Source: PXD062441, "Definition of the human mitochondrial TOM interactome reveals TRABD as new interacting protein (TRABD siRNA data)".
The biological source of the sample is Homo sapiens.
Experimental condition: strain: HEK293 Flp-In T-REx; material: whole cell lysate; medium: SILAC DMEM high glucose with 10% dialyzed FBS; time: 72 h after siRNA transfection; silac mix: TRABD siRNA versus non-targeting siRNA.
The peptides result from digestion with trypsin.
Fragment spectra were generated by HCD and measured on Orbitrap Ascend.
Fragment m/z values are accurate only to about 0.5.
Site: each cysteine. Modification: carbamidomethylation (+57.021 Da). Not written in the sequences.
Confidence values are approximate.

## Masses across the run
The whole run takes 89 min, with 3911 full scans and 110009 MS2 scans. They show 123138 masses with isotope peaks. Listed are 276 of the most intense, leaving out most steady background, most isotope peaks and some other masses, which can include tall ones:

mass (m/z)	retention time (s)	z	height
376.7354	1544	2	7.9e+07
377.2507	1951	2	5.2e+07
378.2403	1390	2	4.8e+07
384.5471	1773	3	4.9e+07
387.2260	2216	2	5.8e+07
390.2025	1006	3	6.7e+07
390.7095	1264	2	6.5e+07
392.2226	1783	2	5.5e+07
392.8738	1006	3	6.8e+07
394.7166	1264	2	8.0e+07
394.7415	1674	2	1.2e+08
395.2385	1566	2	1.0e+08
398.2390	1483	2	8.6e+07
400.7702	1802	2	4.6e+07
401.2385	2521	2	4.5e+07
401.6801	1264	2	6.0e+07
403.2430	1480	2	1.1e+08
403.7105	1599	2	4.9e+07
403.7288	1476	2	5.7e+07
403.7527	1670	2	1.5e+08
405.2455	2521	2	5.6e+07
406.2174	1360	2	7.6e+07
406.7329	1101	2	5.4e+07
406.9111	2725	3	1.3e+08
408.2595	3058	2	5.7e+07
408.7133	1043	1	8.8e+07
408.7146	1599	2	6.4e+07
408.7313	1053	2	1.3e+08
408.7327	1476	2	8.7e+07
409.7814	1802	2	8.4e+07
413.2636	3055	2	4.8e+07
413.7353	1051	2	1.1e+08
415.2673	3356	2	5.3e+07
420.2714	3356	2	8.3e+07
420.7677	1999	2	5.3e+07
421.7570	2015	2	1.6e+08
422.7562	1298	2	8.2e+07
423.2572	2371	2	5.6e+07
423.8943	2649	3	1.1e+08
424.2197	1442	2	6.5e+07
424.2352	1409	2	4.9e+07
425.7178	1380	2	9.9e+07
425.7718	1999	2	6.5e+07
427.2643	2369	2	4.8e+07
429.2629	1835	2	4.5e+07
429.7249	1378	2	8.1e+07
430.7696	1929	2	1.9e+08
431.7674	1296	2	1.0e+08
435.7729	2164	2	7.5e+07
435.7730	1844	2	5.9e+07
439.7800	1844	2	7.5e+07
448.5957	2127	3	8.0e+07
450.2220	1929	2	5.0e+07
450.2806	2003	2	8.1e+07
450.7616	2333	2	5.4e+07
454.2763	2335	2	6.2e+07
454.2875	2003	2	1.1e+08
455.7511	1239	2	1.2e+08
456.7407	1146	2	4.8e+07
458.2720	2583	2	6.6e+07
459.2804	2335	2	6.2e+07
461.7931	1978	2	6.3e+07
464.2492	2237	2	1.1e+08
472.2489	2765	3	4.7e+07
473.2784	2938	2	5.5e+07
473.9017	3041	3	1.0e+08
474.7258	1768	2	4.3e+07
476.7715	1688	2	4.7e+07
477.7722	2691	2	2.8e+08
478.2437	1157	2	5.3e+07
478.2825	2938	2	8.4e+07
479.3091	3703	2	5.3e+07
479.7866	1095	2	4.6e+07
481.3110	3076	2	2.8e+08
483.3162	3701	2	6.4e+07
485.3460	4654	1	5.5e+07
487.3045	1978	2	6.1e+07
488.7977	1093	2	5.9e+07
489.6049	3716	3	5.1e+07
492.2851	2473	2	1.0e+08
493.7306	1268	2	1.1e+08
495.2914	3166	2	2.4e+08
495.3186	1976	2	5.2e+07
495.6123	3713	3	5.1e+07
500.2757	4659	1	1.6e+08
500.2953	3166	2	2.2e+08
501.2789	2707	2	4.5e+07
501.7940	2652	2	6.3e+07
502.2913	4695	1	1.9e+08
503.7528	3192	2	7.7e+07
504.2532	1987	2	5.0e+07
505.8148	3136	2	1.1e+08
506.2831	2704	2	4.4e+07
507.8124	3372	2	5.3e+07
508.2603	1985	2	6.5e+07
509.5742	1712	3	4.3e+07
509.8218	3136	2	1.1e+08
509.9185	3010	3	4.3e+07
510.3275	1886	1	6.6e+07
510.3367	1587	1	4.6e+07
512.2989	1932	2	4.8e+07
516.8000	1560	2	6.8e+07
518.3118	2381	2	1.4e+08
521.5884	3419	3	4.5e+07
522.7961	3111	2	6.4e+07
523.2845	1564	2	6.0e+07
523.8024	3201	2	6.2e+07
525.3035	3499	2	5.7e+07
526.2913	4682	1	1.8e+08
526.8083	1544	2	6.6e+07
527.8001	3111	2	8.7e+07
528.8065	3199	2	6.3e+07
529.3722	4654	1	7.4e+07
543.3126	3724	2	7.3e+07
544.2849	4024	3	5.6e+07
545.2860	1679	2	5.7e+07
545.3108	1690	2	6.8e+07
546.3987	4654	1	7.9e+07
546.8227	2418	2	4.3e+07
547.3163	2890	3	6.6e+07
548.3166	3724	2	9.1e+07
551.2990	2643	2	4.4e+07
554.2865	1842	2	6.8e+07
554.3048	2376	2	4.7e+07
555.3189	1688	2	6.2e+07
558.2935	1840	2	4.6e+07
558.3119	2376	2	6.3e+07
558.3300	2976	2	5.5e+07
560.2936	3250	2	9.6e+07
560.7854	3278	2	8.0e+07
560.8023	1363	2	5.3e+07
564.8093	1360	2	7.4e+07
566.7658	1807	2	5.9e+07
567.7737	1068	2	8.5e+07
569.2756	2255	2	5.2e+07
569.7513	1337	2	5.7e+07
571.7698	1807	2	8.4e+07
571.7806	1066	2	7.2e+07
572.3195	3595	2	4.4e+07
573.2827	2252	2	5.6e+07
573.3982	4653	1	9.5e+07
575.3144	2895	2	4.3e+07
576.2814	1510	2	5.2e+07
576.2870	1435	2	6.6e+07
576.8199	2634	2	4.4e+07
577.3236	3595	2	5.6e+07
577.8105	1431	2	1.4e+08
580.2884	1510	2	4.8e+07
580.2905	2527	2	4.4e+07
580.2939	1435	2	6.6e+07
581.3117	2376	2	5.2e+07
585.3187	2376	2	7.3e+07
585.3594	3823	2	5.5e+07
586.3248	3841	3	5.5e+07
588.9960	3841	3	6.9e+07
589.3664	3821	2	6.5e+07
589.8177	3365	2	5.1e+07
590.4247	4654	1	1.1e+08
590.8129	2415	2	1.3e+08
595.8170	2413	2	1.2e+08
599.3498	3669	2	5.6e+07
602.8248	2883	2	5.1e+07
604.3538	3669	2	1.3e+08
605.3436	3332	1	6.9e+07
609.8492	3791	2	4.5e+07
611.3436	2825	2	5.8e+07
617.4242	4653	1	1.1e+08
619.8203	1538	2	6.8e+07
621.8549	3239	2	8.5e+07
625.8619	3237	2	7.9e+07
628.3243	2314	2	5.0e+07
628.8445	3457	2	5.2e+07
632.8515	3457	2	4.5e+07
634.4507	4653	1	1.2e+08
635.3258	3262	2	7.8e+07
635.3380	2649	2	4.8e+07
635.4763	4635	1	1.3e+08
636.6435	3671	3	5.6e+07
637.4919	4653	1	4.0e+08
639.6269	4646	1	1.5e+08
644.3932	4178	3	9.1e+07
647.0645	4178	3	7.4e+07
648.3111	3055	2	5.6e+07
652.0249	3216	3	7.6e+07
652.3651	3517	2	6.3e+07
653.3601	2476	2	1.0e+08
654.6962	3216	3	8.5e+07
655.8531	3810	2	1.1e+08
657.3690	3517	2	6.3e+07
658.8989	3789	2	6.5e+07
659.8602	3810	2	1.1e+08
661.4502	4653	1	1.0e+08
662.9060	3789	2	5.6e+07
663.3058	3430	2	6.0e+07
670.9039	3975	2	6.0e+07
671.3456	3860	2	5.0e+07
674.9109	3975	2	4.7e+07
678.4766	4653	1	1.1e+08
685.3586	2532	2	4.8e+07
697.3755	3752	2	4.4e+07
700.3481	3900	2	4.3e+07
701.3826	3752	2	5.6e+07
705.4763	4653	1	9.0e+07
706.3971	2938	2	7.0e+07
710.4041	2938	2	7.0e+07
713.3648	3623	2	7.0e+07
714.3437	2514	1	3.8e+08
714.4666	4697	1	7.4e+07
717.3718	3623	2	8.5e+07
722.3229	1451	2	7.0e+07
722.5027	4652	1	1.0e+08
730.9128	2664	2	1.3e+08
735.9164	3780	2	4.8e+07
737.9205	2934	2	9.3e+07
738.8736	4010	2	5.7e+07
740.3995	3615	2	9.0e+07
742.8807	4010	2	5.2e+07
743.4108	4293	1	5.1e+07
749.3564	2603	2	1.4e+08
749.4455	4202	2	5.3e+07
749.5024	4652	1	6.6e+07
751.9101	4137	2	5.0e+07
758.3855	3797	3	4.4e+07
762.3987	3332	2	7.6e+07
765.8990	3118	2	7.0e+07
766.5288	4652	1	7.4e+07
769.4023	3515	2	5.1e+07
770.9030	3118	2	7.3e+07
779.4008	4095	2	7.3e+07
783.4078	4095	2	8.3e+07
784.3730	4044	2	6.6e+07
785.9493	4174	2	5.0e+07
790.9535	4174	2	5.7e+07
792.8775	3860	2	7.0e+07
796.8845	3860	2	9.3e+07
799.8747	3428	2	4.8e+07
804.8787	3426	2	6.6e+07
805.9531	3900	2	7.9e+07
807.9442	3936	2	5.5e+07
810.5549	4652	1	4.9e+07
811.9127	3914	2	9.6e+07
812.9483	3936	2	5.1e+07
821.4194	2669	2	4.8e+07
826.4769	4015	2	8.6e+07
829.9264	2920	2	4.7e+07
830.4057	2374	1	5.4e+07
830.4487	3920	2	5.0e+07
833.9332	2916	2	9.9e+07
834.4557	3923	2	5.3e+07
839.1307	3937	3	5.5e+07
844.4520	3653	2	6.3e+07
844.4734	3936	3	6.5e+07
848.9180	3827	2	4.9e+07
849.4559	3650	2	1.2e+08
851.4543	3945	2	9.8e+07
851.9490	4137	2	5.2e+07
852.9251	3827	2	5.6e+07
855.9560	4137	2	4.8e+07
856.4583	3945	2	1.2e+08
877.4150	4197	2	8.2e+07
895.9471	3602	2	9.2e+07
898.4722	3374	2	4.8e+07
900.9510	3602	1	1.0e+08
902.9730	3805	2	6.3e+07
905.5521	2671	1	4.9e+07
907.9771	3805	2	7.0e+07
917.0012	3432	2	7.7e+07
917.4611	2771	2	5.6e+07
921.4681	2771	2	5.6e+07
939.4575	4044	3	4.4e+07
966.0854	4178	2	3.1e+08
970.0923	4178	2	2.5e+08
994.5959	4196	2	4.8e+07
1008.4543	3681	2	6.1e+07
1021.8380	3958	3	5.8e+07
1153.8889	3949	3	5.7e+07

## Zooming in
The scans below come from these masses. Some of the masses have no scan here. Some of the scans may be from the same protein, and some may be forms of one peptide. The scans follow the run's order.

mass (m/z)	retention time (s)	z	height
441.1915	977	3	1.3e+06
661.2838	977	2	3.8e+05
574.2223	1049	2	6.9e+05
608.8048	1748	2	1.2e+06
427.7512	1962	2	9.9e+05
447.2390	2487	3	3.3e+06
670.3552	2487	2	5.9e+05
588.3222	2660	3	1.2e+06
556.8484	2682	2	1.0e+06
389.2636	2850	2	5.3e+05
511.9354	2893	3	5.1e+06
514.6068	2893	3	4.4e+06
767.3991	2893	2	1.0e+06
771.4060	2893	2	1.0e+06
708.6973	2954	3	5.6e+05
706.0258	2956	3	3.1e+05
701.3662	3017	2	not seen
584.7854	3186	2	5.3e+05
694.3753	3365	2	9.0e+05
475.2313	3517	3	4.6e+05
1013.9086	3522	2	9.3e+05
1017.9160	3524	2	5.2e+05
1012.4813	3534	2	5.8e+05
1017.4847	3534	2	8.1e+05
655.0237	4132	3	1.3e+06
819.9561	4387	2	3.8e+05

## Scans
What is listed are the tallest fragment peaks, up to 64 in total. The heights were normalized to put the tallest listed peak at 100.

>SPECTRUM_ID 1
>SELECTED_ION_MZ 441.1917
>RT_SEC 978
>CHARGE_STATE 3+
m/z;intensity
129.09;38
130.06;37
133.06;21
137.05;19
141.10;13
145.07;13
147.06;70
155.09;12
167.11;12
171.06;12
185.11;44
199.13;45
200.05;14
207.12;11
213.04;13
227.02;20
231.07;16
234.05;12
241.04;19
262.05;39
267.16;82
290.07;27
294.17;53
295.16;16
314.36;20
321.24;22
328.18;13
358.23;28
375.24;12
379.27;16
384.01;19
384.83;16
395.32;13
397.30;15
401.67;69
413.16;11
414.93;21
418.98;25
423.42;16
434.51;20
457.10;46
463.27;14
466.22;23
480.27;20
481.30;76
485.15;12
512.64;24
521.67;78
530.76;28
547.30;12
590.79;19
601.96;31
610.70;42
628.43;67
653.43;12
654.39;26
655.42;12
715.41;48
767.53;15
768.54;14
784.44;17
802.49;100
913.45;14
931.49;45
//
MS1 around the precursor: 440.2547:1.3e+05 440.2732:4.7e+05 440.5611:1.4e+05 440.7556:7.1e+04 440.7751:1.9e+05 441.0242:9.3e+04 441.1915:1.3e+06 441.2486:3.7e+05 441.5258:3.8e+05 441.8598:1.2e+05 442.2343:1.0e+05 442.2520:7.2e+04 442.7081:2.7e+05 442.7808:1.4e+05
What each peak is:
- 185.11: y1 +R(+10.01)
- 321.24: y2 +K(+8.01)
- 481.30: y3 +C
- 628.43: y4 +F
- 715.41: y5 +S
- 358.23: y5++
- 802.49: y6 +S
- 401.67: y6++
- 931.49: y7 +E
- 466.22: y7++
- 530.76: y8++ +E
- 610.70: y9++ +C
- 262.05: b2 +TC
- 167.11: y1-H2O
- 463.27: y3-H2O
- 784.44: y6-H2O
- 234.05: a2
Interpretation: TCEESSFCK(+8.01)R(+10.01) - almost certain
Protein: Neutral alpha-glucosidase AB (GANAB, Q14697)

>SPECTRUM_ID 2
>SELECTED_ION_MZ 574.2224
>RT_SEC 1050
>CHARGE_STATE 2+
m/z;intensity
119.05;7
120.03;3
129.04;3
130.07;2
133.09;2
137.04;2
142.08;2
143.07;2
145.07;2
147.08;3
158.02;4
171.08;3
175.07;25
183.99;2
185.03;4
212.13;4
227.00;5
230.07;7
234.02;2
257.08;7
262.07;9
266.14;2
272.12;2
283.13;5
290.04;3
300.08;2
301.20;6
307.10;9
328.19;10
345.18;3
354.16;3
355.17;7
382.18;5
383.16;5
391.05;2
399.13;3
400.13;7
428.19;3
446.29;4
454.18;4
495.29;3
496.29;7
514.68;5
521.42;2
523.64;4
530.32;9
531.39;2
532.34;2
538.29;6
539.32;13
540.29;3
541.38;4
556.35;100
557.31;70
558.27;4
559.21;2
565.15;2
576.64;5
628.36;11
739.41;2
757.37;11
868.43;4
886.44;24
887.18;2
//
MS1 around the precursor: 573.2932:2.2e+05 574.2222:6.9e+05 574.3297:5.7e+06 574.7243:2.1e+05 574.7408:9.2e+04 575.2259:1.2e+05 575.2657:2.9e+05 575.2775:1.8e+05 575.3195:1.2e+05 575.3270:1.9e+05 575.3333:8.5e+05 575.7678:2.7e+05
Compared with scan 1, this peptide measures about 174.12 Da lighter. Shared peaks include that scan's b2. Shifted by that mass: scan 1's y2 to 147.08 (y1 here), y3 to 307.10 (y2 here), y4 to 454.18 (y3 here), y5 to 541.38 (y4 here), y6 to 628.36 (y5 here).
What each peak is:
- 147.08: y1 +K
- 307.10: y2 +C
- 454.18: y3 +F
- 541.38: y4 +S
- 628.36: y5 +S
- 757.37: y6 +E
- 886.44: y7 +E
- 262.07: b2 +TC
- 739.41: y6-H2O
- 868.43: y7-H2O
Interpretation: TCEESSFCK - almost certain
Protein: Neutral alpha-glucosidase AB (GANAB, Q14697)

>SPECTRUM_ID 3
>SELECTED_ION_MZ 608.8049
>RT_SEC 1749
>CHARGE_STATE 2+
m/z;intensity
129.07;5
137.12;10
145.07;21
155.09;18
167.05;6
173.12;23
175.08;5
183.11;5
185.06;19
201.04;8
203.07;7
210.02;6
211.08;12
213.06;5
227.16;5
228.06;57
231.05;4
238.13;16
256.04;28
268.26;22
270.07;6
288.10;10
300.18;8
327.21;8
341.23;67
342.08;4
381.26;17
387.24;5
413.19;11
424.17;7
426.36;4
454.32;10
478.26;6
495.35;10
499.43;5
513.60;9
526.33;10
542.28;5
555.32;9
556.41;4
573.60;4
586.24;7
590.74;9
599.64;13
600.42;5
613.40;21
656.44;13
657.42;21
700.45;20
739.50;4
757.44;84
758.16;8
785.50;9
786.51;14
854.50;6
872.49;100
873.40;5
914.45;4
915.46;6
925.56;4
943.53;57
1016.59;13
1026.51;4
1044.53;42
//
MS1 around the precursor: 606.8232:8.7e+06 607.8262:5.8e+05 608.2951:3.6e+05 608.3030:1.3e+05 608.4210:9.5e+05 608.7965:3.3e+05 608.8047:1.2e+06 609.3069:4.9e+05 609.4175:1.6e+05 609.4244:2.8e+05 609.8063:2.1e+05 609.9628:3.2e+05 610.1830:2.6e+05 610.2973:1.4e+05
What each peak is:
- 185.06: y1 +R(+10.01)
- 300.18: y2 +D
- 413.19: y3 +L
- 526.33: y4 +I
- 613.40: y5 +S
- 700.45: y6 +S
- 757.44: y7 +G
- 872.49: y8 +D
- 943.53: y9 +A
- 1044.53: y10 +T
- 173.12: b2 +AT
- 739.50: y7-H2O
- 854.50: y8-H2O
- 925.56: y9-H2O
- 1026.51: y10-H2O
- 155.09: b2-H2O
- 327.21: b4-H2O
- 586.24: b7-H2O
- 145.07: a2
- 599.64: precursor-H2O++
- 873.40: y8 iso1
Interpretation: ATTADGSSILDR(+10.01) - almost certain
Protein: COP9 signalosome complex subunit 4 (COPS4, Q9BT78)

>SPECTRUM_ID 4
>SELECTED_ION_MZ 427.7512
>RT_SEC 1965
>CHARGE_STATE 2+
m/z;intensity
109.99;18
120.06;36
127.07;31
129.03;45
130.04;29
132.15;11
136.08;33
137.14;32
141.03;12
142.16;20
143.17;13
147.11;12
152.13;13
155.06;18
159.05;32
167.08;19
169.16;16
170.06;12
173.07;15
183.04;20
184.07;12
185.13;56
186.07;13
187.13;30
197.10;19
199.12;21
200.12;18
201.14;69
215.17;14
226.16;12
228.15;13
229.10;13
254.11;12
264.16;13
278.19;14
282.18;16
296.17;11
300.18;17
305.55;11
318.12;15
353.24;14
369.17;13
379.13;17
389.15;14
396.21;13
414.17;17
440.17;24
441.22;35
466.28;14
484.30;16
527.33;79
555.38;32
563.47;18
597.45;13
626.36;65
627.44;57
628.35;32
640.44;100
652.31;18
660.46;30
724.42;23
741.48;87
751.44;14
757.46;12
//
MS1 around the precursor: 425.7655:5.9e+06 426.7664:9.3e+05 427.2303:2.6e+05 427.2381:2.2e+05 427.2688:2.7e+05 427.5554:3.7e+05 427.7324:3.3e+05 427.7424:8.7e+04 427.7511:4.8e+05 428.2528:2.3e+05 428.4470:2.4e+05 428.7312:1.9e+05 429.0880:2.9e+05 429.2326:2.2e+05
What each peak is:
- 185.13: y1 +R(+10.01)
- 300.18: y2 +D
- 414.17: y3 +N
- 527.33: y4 +L
- 264.16: y4++
- 640.44: y5 +I
- 741.48: y6 +T
- 215.17: b2 +LT
- 441.22: b4 +IL
- 555.38: b5 +N
- 282.18: y2-H2O
- 396.21: y3-H2O
- 724.42: y6-NH3
- 197.10: b2-H2O
- 187.13: a2
Interpretation: LTILNDR(+10.01) - almost certain
Protein: Nck-associated protein 1 (NCKAP1, Q9Y2A7) (or a close relative)

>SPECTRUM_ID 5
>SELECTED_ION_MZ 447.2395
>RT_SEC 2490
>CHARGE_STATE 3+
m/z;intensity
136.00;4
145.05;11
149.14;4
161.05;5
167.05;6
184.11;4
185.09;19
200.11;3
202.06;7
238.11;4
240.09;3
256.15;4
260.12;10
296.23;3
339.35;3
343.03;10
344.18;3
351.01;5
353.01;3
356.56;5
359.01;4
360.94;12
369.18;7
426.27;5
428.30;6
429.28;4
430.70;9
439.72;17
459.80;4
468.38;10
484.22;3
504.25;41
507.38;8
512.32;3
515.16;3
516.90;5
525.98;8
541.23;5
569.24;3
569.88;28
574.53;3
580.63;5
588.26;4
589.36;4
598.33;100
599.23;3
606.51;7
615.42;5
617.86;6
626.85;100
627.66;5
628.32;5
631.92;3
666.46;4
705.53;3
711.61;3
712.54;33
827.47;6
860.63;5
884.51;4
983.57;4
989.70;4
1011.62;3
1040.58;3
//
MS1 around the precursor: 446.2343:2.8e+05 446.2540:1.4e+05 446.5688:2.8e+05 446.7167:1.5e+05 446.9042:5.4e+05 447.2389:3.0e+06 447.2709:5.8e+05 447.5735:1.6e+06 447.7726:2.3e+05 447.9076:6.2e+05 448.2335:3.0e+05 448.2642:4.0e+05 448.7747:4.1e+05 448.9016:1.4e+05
What each peak is:
- 185.09: y1 +R(+10.01)
- 256.15: y2 +A
- 369.18: y3 +L
- 468.38: y4 +V
- 615.42: y5 +F
- 712.54: y6 +P
- 439.72: y7++ +R(+10.01)
- 504.25: y8++ +E
- 598.33: y10++ +GM
- 626.85: y11++ +G
- 145.05: b2 +SG
- 202.06: b3 +G
- 628.32: b6 +MER(+10.01)
- 238.11: y2-H2O
- 184.11: b3-H2O
Interpretation: SGGMER(+10.01)PFVLAR(+10.01) - almost certain
Protein: Neutral alpha-glucosidase AB (GANAB, Q14697)

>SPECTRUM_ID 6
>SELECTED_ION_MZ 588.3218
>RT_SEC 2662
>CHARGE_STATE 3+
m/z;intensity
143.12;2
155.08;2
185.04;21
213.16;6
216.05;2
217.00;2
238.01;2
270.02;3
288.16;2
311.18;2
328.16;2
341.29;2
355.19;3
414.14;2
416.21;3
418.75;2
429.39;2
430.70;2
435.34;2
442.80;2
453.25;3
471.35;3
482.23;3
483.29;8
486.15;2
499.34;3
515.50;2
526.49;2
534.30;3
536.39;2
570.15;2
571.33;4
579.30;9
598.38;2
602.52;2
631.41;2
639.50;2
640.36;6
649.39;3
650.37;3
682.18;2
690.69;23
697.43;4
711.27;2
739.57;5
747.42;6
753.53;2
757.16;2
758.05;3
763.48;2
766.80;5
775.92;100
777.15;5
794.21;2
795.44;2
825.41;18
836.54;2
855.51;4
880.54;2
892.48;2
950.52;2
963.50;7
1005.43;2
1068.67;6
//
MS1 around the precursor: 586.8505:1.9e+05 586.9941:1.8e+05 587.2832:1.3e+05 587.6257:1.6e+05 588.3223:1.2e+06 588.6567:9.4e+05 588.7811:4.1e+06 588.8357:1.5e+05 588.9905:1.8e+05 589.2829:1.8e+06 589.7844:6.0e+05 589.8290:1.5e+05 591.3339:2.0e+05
What each peak is:
- 185.04: y1 +R(+10.01)
- 355.19: y3 +VA
- 483.29: y4 +Q
- 598.38: y5 +D
- 697.43: y6 +V
- 640.36: y11++
- 690.69: y12++ +T
- 747.42: y13++ +L
- 775.92: y14++ +G
- 825.41: y15++ +V
- 213.16: b2 +LV
Interpretation: LVGLTGTR(+10.01)EEVDQVAR(+10.01) - almost certain
Protein: Protein SCO1 homolog, mitochondrial (SCO1, O75880)

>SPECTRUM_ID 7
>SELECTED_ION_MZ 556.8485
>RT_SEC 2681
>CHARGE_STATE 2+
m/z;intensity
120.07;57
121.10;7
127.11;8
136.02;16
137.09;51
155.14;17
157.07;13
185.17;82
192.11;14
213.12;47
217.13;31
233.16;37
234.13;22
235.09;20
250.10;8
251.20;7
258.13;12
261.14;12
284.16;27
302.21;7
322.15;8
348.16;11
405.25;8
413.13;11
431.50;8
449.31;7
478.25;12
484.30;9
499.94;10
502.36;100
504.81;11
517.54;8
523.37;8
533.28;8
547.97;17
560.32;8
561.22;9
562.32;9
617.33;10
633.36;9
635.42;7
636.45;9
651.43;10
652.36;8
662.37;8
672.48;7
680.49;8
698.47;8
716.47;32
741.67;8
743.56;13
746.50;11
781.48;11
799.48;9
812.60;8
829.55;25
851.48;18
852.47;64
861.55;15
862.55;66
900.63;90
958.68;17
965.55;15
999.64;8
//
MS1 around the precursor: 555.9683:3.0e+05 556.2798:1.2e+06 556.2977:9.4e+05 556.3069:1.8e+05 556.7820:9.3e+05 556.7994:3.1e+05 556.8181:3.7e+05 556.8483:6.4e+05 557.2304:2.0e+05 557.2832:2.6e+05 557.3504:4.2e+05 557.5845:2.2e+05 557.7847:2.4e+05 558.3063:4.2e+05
What each peak is:
- 155.14: y1 +K(+8.01)
- 405.25: y3 +HI
- 502.36: y4 +P
- 617.33: y5 +D
- 716.47: y6 +V
- 829.55: y7 +I
- 900.63: y8 +A
- 999.64: y9 +V
- 213.12: b2 +LV
- 284.16: b3 +A
- 958.68: b9
- 137.09: y1-H2O
- 484.30: y4-H2O
- 698.47: y6-H2O
- 185.17: a2
- 680.49: a7
- 547.97: precursor-H2O++
Interpretation: LVAIVDPHIK(+8.01) - almost certain
Protein: Neutral alpha-glucosidase AB (GANAB, Q14697)

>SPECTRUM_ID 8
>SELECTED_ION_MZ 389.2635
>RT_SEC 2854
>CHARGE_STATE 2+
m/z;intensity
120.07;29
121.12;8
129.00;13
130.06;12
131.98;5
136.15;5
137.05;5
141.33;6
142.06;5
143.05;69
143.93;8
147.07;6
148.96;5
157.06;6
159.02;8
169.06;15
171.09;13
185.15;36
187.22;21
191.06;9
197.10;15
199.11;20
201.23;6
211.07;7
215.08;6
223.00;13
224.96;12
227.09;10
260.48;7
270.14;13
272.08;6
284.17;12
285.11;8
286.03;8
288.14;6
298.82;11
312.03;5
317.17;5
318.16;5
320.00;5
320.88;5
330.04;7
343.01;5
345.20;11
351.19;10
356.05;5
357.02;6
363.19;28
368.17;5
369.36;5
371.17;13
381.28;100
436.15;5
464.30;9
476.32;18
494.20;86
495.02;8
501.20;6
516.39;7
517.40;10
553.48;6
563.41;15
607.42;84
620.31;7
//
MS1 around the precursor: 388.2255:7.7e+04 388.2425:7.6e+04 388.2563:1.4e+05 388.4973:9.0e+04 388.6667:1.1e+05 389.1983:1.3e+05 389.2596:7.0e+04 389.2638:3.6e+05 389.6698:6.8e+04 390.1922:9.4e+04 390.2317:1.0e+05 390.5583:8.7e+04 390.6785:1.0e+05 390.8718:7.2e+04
What each peak is:
- 185.15: y1 +R(+10.01)
- 381.28: y3 +PV
- 494.20: y4 +L
- 607.42: y5 +I
- 171.09: b2 +GL
- 363.19: y3-H2O
- 476.32: b5-H2O
- 143.05: a2
- 284.17: y2 or b3
- 495.02: y4 iso1
Interpretation: GLILPVR(+10.01) - almost certain
Protein: Testis-expressed protein 10 (TEX10, Q9NXF1)

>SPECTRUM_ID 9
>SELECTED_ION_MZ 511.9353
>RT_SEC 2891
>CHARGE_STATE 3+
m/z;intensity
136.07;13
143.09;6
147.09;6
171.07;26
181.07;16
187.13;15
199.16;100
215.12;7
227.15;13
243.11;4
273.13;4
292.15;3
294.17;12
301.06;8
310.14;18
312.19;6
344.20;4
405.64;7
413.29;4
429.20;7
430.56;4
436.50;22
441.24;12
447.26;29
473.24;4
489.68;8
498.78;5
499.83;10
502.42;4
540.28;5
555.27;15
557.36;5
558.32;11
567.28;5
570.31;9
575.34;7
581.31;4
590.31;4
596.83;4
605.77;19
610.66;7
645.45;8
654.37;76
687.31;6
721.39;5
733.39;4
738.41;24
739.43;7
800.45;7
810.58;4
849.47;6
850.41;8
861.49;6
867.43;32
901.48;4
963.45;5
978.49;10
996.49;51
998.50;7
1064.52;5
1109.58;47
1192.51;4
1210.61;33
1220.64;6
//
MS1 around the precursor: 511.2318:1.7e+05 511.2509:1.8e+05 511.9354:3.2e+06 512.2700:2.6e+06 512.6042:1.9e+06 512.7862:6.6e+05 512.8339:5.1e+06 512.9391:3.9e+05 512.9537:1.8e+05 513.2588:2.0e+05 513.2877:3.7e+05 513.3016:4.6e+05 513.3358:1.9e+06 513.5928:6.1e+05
What each peak is:
- 147.09: y1 +K
- 310.14: y2 +Y
- 447.26: y3 +H
- 575.34: y4 +Q
- 738.41: y5 +Y
- 867.43: y6 +E
- 996.49: y7 +E
- 498.78: y7++
- 1109.58: y8 +L
- 555.27: y8++
- 1210.61: y9 +T
- 605.77: y9++
- 654.37: y10++ +P
- 227.15: b2 +II
- 292.15: y2-H2O
- 557.36: y4-H2O
- 558.32: y4-NH3
- 721.39: y5-NH3
- 850.41: y6-NH3
- 978.49: y7-H2O
- 596.83: y9-H2O++
- 645.45: y10-H2O++
- 199.16: a2
- 136.07: immonium Y
- 739.43: y5 iso1
Interpretation: IIPTLEEYQHYK - almost certain
Protein: Isoform 3 of Heterogeneous nuclear ribonucleoprotein K (HNRNPK, P61978-3)

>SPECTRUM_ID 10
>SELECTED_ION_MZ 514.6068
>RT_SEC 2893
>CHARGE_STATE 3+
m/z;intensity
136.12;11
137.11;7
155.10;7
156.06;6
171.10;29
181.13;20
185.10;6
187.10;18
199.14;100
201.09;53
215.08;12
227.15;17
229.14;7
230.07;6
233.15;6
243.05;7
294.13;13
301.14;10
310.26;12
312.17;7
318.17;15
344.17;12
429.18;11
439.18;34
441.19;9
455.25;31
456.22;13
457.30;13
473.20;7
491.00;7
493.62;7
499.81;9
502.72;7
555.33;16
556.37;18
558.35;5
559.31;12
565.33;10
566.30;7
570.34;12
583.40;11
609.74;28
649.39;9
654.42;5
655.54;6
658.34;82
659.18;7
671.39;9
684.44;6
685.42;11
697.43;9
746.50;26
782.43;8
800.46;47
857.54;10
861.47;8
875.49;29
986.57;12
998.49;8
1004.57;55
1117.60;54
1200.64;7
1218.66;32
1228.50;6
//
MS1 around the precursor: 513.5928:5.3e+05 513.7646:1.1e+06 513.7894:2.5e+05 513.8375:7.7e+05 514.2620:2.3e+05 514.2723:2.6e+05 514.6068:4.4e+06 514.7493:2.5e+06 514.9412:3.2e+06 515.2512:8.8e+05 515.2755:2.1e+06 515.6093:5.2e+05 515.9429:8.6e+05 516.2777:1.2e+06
Compared with scan 9, the neutral mass is about 8.01 Da heavier. The peaks in common include scan 9's b2. Shifted by that mass: scan 9's y1 to 155.10, y2 to 318.17, y3 to 455.25, y4 to 583.40, y5 to 746.50.
What each peak is:
- 155.10: y1 +K(+8.01)
- 318.17: y2 +Y
- 455.25: y3 +H
- 583.40: y4 +Q
- 746.50: y5 +Y
- 875.49: y6 +E
- 1004.57: y7 +E
- 502.72: y7++
- 1117.60: y8 +L
- 559.31: y8++
- 1218.66: y9 +T
- 609.74: y9++
- 658.34: y10++ +P
- 439.18: y10+++
- 227.15: b2 +II
- 301.14: y2-NH3
- 565.33: y4-H2O
- 1200.64: y9-H2O
- 685.42: b11-H2O++
- 199.14: a2
- 649.39: y10-H2O++ or b6-H2O
- 136.12: immonium Y
- 456.22: y3 iso1
Interpretation: IIPTLEEYQHYK(+8.01) - almost certain
Protein: Isoform 3 of Heterogeneous nuclear ribonucleoprotein K (HNRNPK, P61978-3)

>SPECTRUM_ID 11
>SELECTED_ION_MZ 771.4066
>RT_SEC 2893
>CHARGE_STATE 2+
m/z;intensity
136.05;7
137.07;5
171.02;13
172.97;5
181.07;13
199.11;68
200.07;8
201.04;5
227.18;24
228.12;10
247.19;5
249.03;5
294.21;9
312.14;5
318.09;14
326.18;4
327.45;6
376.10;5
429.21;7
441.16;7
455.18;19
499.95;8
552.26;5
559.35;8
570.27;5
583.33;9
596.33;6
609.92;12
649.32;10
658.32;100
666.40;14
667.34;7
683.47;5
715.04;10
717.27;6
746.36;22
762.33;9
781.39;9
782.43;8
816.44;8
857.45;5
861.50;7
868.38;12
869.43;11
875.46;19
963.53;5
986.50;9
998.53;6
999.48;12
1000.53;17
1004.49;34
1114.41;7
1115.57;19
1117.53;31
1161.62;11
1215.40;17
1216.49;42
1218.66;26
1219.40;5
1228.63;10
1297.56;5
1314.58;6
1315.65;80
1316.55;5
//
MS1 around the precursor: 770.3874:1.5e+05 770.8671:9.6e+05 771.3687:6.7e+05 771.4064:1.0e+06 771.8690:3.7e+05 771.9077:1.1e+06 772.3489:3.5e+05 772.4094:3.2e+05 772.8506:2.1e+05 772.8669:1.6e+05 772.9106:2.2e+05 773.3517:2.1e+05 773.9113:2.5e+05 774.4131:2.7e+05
The same neutral mass as scan 10, in a different charge state and at about the same time. The peaks in common include that scan's y5, y6, y7, y8, y8++, y9, y9++ and y10++.
What each peak is:
- 318.09: y2 +YK(+8.01)
- 455.18: y3 +H
- 583.33: y4 +Q
- 746.36: y5 +Y
- 875.46: y6 +E
- 1004.49: y7 +E
- 1117.53: y8 +L
- 559.35: y8++
- 1218.66: y9 +T
- 609.92: y9++
- 1315.65: y10 +P
- 658.32: y10++
- 715.04: y11++ +I
- 227.18: b2 +II
- 857.45: y6-H2O
- 429.21: y6-H2O++
- 986.50: y7-H2O
- 1297.56: y10-H2O
- 199.11: a2
- 649.32: b6-H2O or y10-H2O++
- 762.33: precursor-H2O++
- 136.05: immonium Y
- 1316.55: y10 iso1
Interpretation: IIPTLEEYQHYK(+8.01) - almost certain
Protein: Isoform 3 of Heterogeneous nuclear ribonucleoprotein K (HNRNPK, P61978-3)

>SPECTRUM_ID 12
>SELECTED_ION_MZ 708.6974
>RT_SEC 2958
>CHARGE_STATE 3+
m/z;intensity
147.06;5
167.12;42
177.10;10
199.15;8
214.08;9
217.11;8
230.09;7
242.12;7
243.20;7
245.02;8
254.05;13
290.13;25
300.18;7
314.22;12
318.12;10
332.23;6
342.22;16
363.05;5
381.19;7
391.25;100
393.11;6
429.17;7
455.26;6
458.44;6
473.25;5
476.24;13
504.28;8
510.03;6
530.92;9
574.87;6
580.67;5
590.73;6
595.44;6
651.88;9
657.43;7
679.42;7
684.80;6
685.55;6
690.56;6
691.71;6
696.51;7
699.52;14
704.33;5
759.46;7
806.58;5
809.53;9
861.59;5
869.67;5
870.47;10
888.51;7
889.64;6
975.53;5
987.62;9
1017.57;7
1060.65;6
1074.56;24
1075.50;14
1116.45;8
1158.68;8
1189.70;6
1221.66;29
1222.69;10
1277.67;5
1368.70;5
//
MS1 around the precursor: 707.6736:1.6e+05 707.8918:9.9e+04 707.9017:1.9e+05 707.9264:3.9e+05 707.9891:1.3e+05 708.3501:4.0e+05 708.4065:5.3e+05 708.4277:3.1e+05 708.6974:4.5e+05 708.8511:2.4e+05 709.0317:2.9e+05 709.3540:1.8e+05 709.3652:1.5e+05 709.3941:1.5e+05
What each peak is:
- 318.12: y2 +YK(+8.01)
- 455.26: y3 +H
- 696.51: y5 +QI
- 809.53: y6 +L
- 590.73: y9++ +NEQ
- 1368.70: y11 +ST
- 684.80: y11++
- 806.58: y13++ +NE
- 870.47: y14++ +Q
- 314.22: b6++
- 300.18: y2-H2O
- 254.05: b3-H2O
Interpretation: ASLLQNESTNEQLQIHYK(+8.01) - highly likely
Protein: COP9 signalosome complex subunit 4 (COPS4, Q9BT78)

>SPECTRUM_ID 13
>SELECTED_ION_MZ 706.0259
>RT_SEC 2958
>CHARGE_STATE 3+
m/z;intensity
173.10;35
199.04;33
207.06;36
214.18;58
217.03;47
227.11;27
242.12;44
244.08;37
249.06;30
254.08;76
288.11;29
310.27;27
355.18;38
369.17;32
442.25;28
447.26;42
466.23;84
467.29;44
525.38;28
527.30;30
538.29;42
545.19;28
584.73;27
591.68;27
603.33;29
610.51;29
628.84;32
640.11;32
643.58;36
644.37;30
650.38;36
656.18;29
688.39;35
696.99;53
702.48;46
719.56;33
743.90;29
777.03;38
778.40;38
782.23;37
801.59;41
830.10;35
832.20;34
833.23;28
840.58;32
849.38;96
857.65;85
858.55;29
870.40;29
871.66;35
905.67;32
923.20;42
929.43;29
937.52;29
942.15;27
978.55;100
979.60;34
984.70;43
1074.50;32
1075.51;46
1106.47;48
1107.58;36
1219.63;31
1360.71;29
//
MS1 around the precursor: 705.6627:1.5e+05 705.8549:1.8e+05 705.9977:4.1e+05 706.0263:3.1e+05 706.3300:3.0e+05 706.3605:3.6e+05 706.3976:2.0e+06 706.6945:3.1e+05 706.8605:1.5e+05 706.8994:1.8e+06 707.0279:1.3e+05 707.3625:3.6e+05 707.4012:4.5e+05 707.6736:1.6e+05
Relative to scan 12, this peptide measures about 8.01 Da lighter. Shifted by that mass: scan 12's y2 to 310.27, y3 to 447.26, y5 to 688.39, y6 to 801.59, y11 to 1360.71.
What each peak is:
- 310.27: y2 +YK
- 447.26: y3 +H
- 688.39: y5 +QI
- 801.59: y6 +L
- 929.43: y7 +Q
- 1360.71: y11
- 923.20: y15++
- 244.08: a3
Interpretation: ASLLQNESTNEQLQIHYK - highly likely
Protein: COP9 signalosome complex subunit 4 (COPS4, Q9BT78)

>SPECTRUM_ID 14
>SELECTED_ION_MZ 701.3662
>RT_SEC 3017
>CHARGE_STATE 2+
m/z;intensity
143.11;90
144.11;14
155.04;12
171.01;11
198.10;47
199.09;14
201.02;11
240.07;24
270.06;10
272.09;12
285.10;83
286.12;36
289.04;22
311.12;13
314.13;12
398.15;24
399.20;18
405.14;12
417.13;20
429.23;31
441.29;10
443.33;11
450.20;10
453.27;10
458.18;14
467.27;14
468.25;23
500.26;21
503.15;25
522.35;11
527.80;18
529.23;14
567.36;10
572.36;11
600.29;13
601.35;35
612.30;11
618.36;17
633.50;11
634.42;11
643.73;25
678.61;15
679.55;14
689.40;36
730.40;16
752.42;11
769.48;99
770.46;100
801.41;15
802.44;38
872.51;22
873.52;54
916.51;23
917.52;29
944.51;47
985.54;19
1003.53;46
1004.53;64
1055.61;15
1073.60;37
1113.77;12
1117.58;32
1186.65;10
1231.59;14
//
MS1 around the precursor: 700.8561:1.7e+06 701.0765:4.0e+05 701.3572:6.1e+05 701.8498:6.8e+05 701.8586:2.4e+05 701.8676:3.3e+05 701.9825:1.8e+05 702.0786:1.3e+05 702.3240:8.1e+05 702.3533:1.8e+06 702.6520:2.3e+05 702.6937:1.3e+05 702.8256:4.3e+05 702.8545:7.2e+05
What each peak is:
- 155.04: y1 +K(+8.01)
- 567.36: y5
- 730.40: y6 +Y
- 801.41: y7 +A
- 872.51: y8 +A
- 985.54: y9 +L
- 1113.77: y10 +Q
- 289.04: b2 +CQ
- 417.13: b3 +Q
- 601.35: b5 +LA
- 272.09: b2-NH3
Interpretation: CQQLAAYGILEK(+8.01) - highly likely
Protein: COP9 signalosome complex subunit 4 (COPS4, Q9BT78)

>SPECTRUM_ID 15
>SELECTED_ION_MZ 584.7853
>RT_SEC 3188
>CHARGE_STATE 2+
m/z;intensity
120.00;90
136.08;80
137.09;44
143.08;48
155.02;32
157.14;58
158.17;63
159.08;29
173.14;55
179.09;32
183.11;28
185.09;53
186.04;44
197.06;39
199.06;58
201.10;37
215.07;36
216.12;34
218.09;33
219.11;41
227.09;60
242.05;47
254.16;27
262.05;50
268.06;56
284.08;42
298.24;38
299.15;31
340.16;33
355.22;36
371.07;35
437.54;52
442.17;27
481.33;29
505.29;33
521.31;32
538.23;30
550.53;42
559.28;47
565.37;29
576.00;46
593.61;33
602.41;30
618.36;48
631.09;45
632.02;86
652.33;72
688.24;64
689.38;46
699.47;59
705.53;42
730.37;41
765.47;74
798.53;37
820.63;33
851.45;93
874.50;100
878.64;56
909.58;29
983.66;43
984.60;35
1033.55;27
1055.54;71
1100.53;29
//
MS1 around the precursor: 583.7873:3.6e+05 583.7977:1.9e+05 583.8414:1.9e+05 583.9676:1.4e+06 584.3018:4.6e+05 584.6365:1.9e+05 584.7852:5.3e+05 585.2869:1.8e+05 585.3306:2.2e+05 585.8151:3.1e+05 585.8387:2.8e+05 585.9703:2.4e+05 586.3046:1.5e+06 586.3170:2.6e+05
What each peak is:
- 185.09: y1 +R(+10.01)
- 559.28: y4 +WTS
- 688.24: y5 +E
- 851.45: y6 +Y
- 1055.54: y8 +GF
- 481.33: b4
- 254.16: y2-H2O
- 143.08: a2
- 576.00: precursor-H2O++
- 120.00: immonium F
- 136.08: immonium Y
Interpretation: LGFYEWTSR(+10.01) - almost certain
Protein: Alpha-galactosidase A (GLA, P06280)

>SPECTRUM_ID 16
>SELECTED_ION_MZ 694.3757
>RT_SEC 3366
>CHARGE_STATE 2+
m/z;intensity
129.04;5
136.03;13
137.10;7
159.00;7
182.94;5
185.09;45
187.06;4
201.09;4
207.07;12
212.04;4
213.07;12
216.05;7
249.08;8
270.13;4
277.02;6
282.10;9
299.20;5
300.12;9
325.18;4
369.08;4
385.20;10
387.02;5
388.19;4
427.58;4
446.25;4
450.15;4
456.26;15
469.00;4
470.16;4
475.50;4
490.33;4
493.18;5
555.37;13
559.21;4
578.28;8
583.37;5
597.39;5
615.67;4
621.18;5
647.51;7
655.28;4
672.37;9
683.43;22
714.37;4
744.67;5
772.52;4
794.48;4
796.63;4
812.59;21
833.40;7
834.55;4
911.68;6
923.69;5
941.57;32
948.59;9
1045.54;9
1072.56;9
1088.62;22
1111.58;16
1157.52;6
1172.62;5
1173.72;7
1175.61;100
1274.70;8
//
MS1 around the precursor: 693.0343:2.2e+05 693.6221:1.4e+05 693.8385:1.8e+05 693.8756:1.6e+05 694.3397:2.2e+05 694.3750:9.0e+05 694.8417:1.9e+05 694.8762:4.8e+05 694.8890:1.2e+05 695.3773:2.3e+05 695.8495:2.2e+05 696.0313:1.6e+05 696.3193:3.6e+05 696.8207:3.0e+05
What each peak is:
- 185.09: y1 +R(+10.01)
- 385.20: y3 +SI
- 456.26: y4 +A
- 555.37: y5 +V
- 683.43: y6 +Q
- 812.59: y7 +E
- 941.57: y8 +E
- 1088.62: y9 +F
- 1175.61: y10 +S
- 213.07: b2 +VI
- 300.12: b3 +S
- 833.40: b7
- 794.48: y7-H2O
- 1157.52: y10-H2O
- 282.10: b3-H2O
- 1072.56: b10-H2O
- 834.55: b7 iso1
Interpretation: VISFEEQVASIR(+10.01) - almost certain
Protein: COP9 signalosome complex subunit 4 (COPS4, Q9BT78)

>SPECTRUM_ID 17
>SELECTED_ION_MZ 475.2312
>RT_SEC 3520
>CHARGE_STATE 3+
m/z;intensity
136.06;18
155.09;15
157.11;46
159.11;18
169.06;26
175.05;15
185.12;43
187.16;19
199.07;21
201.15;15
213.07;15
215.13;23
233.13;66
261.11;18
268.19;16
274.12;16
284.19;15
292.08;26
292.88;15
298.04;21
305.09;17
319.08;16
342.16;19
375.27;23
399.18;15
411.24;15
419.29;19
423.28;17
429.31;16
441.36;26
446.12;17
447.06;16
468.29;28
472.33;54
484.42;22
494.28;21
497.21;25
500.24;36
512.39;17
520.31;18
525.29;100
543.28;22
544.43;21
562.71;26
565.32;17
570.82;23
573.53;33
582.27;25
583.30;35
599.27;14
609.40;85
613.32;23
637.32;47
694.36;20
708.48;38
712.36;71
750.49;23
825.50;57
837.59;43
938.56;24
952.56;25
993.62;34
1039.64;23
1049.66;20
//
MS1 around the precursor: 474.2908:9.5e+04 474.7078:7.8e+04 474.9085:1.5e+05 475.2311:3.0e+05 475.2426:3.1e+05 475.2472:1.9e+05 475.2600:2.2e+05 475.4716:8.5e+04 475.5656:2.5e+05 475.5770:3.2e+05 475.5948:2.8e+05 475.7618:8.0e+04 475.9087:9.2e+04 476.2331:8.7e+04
What each peak is:
- 185.12: y1 +R(+10.01)
- 500.24: y3 +WE
- 637.32: y4 +H
- 750.49: y5 +L
- 993.62: y7 +GW
- 497.21: y7++
- 562.71: y8++ +M
- 613.32: y9++ +T
- 199.07: b2 +TP
- 159.11: immonium W
Interpretation: TPTMGWLHWER(+10.01) - almost certain
Protein: Alpha-galactosidase A (GLA, P06280)

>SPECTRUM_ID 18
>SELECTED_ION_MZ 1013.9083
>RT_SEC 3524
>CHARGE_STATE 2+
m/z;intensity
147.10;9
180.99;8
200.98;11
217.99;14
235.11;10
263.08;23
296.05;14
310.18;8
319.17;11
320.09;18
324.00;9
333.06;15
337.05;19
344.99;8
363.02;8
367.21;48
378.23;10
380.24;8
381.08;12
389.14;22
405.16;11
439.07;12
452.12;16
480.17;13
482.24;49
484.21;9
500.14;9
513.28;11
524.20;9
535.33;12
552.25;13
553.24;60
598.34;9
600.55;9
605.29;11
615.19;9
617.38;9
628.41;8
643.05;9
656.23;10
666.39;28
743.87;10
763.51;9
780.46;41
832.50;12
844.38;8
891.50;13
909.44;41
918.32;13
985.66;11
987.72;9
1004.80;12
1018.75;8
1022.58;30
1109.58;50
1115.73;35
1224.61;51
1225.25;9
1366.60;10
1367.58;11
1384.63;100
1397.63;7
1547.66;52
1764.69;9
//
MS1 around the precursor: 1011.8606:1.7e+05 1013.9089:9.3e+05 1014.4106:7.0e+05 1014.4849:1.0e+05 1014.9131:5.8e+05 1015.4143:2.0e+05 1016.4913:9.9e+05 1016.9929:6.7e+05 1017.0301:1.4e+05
What each peak is:
- 147.10: y1 +K
- 310.18: y2 +Y
- 367.21: y3 +G
- 482.24: y4 +D
- 553.24: y5 +A
- 666.39: y6 +L
- 780.46: y7 +N
- 909.44: y8 +E
- 1022.58: y9 +L
- 1109.58: y10 +S
- 1224.61: y11 +D
- 1384.63: y12 +C
- 1547.66: y13 +Y
- 1764.69: y15 +GC
- 263.08: b2 +FD
- 320.09: b3 +G
- 480.17: b4 +C
- 918.32: b7 +YCD
- 535.33: y5-H2O
- 891.50: y8-H2O
- 1366.60: y12-H2O
- 1367.58: y12-NH3
- 235.11: a2
- 452.12: a4
- 615.19: a5
- 1004.80: precursor-H2O++
Interpretation: FDGCYCDSLENLADGYK - almost certain
Protein: Alpha-galactosidase A (GLA, P06280)

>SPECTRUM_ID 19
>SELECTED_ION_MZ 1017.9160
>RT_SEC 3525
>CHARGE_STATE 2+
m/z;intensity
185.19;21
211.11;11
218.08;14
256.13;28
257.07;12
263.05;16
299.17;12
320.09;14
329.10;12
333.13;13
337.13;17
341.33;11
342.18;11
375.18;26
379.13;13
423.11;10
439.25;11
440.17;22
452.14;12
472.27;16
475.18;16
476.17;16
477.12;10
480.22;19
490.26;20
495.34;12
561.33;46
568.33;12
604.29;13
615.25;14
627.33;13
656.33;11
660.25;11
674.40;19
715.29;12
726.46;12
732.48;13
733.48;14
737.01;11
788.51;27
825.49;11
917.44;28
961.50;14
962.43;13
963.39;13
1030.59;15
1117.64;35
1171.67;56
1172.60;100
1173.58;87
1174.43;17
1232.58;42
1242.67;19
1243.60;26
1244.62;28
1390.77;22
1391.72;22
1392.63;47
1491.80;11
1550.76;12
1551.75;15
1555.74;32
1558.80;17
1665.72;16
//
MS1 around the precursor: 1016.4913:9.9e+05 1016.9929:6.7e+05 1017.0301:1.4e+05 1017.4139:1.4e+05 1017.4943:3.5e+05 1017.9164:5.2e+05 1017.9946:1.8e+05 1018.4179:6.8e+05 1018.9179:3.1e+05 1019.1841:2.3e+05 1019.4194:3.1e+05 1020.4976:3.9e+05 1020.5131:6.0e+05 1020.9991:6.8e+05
Against scan 18, this peptide measures about 8.02 Da heavier. The peaks in common include that scan's b2, b3 and b4. Shifted by that mass: that scan's y3 to 375.18, y4 to 490.26, y5 to 561.33, y6 to 674.40, y7 to 788.51.
What each peak is:
- 375.18: y3 +GYK(+8.01)
- 490.26: y4 +D
- 561.33: y5 +A
- 674.40: y6 +L
- 788.51: y7 +N
- 917.44: y8 +E
- 1030.59: y9 +L
- 1117.64: y10 +S
- 1232.58: y11 +D
- 1392.63: y12 +C
- 1555.74: y13 +Y
- 263.05: b2 +FD
- 320.09: b3 +G
- 480.22: b4 +C
- 472.27: y4-H2O
- 656.33: y6-H2O
- 452.14: a4
- 615.25: a5
Interpretation: FDGCYCDSLENLADGYK(+8.01) - almost certain
Protein: Alpha-galactosidase A (GLA, P06280)

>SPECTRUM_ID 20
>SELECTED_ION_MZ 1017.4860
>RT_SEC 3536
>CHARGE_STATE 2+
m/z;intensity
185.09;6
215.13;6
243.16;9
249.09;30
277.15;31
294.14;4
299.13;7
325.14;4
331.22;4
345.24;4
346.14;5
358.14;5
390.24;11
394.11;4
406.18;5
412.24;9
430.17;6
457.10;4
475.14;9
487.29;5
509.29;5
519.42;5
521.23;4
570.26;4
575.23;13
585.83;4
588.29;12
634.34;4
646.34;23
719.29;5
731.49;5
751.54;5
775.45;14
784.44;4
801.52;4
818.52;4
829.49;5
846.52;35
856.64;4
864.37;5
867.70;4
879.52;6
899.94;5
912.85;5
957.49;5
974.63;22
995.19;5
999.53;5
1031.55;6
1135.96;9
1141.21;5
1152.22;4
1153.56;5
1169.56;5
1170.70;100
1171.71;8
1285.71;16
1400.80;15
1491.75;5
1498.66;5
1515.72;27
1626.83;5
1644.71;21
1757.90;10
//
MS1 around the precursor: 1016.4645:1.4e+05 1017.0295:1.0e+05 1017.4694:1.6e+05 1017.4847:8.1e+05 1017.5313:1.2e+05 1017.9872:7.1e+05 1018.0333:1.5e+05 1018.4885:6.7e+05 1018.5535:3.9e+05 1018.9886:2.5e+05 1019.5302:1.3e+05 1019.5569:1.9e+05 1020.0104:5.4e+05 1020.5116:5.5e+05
What each peak is:
- 185.09: y1 +R(+10.01)
- 299.13: y2 +N
- 412.24: y3 +I
- 575.23: y4 +Y
- 646.34: y5 +A
- 775.45: y6 +E
- 846.52: y7 +A
- 974.63: y8 +Q
- 1170.70: y10 +PV
- 585.83: y10++
- 1285.71: y11 +D
- 1400.80: y12 +D
- 1515.72: y13 +D
- 1644.71: y14 +E
- 1757.90: y15 +L
- 879.52: y15++
- 277.15: b2 +LY
- 390.24: b3 +L
- 519.42: b4 +E
- 634.34: b5 +D
- 864.37: b7 +DD
- 829.49: y7-NH3
- 957.49: y8-NH3
- 1153.56: y10-NH3
- 1498.66: y13-NH3
- 1626.83: y14-H2O
- 249.09: a2
- 1171.71: y10 iso1
Interpretation: LYLEDDDPVQAEAYINR(+10.01) - almost certain
Protein: COP9 signalosome complex subunit 4 (COPS4, Q9BT78)

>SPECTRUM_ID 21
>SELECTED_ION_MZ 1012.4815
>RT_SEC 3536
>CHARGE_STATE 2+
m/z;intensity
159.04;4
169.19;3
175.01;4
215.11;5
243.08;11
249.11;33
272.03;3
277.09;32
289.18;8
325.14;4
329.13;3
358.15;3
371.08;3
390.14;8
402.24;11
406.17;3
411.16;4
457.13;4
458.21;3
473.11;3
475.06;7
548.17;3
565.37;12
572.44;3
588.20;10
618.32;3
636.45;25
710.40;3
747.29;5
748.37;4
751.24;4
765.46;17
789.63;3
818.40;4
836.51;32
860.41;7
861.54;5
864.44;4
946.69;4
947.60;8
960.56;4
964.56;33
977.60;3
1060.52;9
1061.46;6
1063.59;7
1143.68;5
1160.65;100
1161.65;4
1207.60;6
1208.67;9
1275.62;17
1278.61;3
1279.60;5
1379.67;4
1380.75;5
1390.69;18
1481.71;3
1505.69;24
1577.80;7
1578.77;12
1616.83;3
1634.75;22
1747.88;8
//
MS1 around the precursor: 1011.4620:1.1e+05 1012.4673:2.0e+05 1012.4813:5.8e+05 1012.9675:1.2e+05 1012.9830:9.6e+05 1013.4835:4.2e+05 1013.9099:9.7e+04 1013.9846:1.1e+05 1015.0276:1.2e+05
Compared with scan 20, this peptide measures about 10.01 Da lighter. Recurring here: that scan's b2, b3 and b7. Moved by the same mass: that scan's y1 to 175.01, y2 to 289.18, y3 to 402.24, y4 to 565.37, y5 to 636.45.
What each peak is:
- 175.01: y1 +R
- 289.18: y2 +N
- 402.24: y3 +I
- 565.37: y4 +Y
- 636.45: y5 +A
- 765.46: y6 +E
- 836.51: y7 +A
- 964.56: y8 +Q
- 1063.59: y9 +V
- 1160.65: y10 +P
- 1275.62: y11 +D
- 1390.69: y12 +D
- 1505.69: y13 +D
- 1634.75: y14 +E
- 1747.88: y15 +L
- 277.09: b2 +LY
- 390.14: b3 +L
- 864.44: b7
- 1060.52: b9 +PV
- 618.32: y5-H2O
- 818.40: y7-H2O
- 1143.68: y10-NH3
- 1616.83: y14-H2O
- 249.11: a2
- 1061.46: b9 iso1
- 1161.65: y10 iso1
Interpretation: LYLEDDDPVQAEAYINR - almost certain
Protein: COP9 signalosome complex subunit 4 (COPS4, Q9BT78)

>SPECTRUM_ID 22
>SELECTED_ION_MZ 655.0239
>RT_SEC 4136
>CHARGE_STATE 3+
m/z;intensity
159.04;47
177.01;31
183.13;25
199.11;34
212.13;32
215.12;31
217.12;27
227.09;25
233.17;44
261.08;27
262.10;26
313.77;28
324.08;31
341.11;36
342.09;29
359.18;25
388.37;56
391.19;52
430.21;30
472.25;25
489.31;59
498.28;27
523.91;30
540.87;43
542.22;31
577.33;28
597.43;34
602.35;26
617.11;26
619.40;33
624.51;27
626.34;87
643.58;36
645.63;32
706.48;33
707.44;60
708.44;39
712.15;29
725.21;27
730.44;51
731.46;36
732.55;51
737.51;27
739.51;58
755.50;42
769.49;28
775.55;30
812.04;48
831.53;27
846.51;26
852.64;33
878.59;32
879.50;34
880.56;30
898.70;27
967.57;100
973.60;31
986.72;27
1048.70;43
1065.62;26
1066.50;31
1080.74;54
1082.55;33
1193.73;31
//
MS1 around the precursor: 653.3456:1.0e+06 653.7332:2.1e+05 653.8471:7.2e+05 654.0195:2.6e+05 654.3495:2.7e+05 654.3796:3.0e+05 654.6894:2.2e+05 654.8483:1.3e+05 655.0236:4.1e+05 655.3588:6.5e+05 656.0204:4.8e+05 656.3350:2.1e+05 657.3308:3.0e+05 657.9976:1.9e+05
What each peak is:
- 388.37: y4
- 489.31: y5 +T
- 626.34: y6 +H
- 313.77: y6++
- 739.51: y7 +I
- 852.64: y8 +I
- 967.57: y9 +D
- 1080.74: y10 +I
- 540.87: y10++
- 1193.73: y11 +L
- 597.43: y11++
- 712.15: y13++ +TQ
- 755.50: y14++ +S
- 812.04: y15++ +L
- 617.11: y17+++ +PE
- 212.13: b2 +NP
- 341.11: b3 +E
- 472.25: y5-NH3
Interpretation: NPELSTQLIDIIHTAAAR - almost certain
Protein: Testis-expressed protein 10 (TEX10, Q9NXF1)

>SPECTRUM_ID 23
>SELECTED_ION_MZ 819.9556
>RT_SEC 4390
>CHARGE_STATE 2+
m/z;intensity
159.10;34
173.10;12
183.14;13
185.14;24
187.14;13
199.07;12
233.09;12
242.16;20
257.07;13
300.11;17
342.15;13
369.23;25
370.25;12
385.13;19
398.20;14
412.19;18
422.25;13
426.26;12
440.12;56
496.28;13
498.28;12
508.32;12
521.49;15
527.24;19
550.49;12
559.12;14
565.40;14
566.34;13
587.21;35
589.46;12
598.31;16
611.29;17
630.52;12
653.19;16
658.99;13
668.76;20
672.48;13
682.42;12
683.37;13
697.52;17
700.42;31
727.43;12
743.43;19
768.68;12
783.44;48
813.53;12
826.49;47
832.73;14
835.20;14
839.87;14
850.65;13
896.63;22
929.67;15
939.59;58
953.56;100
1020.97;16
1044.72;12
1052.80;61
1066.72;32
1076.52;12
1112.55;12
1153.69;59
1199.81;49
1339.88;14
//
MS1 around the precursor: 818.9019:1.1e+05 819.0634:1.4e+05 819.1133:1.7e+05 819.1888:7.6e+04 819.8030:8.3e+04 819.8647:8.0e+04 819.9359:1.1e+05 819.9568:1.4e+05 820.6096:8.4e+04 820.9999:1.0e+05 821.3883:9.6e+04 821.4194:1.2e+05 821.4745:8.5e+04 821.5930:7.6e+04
What each peak is:
- 185.14: y1 +R(+10.01)
- 369.23: y3 +LA
- 498.28: y4 +E
- 611.29: y5 +I
- 682.42: y6 +A
- 783.44: y7 +T
- 896.63: y8 +I
- 953.56: y9 +G
- 1066.72: y10 +L
- 1153.69: y11 +S
- 1339.88: y12 +W
- 187.14: b2 +AD
- 300.11: b3 +I
- 743.43: b7
- 939.59: b9-H2O
Interpretation: ADIWSLGITAIELAR(+10.01) - almost certain
Protein: Serine/threonine-protein kinase 24 (STK24, Q9Y6E0)

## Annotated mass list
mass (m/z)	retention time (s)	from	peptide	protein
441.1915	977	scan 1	TCEESSFCK(+8.01)R(+10.01)	GANAB
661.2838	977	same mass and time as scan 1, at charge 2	TCEESSFCK(+8.01)R(+10.01)	GANAB
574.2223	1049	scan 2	TCEESSFCK	GANAB
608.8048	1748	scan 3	ATTADGSSILDR(+10.01)	COPS4
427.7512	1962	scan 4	LTILNDR(+10.01)	NCKAP1 (or a close relative)
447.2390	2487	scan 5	SGGMER(+10.01)PFVLAR(+10.01)	GANAB
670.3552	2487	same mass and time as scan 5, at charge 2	SGGMER(+10.01)PFVLAR(+10.01)	GANAB
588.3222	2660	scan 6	LVGLTGTR(+10.01)EEVDQVAR(+10.01)	SCO1
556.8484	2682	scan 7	LVAIVDPHIK(+8.01)	GANAB
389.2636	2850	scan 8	GLILPVR(+10.01)	TEX10
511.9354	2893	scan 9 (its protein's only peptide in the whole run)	IIPTLEEYQHYK	HNRNPK (rests on one peptide)
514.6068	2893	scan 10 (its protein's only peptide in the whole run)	IIPTLEEYQHYK(+8.01)	HNRNPK (rests on one peptide)
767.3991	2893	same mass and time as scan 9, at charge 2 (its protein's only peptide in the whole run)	IIPTLEEYQHYK	HNRNPK (rests on one peptide)
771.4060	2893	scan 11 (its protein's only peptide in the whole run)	IIPTLEEYQHYK(+8.01)	HNRNPK (rests on one peptide)
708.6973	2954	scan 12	ASLLQNESTNEQLQIHYK(+8.01)	COPS4
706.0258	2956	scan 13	ASLLQNESTNEQLQIHYK	COPS4
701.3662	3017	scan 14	CQQLAAYGILEK(+8.01)	COPS4
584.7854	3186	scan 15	LGFYEWTSR(+10.01)	GLA
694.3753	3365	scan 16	VISFEEQVASIR(+10.01)	COPS4
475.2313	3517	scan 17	TPTMGWLHWER(+10.01)	GLA
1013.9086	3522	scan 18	FDGCYCDSLENLADGYK	GLA
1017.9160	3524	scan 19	FDGCYCDSLENLADGYK(+8.01)	GLA
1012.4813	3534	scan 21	LYLEDDDPVQAEAYINR	COPS4
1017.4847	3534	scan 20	LYLEDDDPVQAEAYINR(+10.01)	COPS4
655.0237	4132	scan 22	NPELSTQLIDIIHTAAAR	TEX10
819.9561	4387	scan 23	ADIWSLGITAIELAR(+10.01)	STK24

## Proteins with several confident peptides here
- Scans 1, 2, 5 and 7: 4 peptides of Neutral alpha-glucosidase AB (GANAB, Q14697). These scans cover residues 40-49, 463-472 and 591-602 of its 944 residues.
- Scans 3, 12, 13, 14, 16, 20 and 21: 5 peptides of COP9 signalosome complex subunit 4 (COPS4, Q9BT78). These scans cover residues 96-107, 154-188, 255-266 and 291-302 of its 406 residues.
- Scans 8 and 22: 2 peptides of Testis-expressed protein 10 (TEX10, Q9NXF1). These scans cover residues 514-520 and 566-583 of its 929 residues.
- Scans 15, 17, 18 and 19: 3 peptides of Alpha-galactosidase A (GLA, P06280). These scans cover residues 39-49, 169-185 and 394-402 of its 429 residues.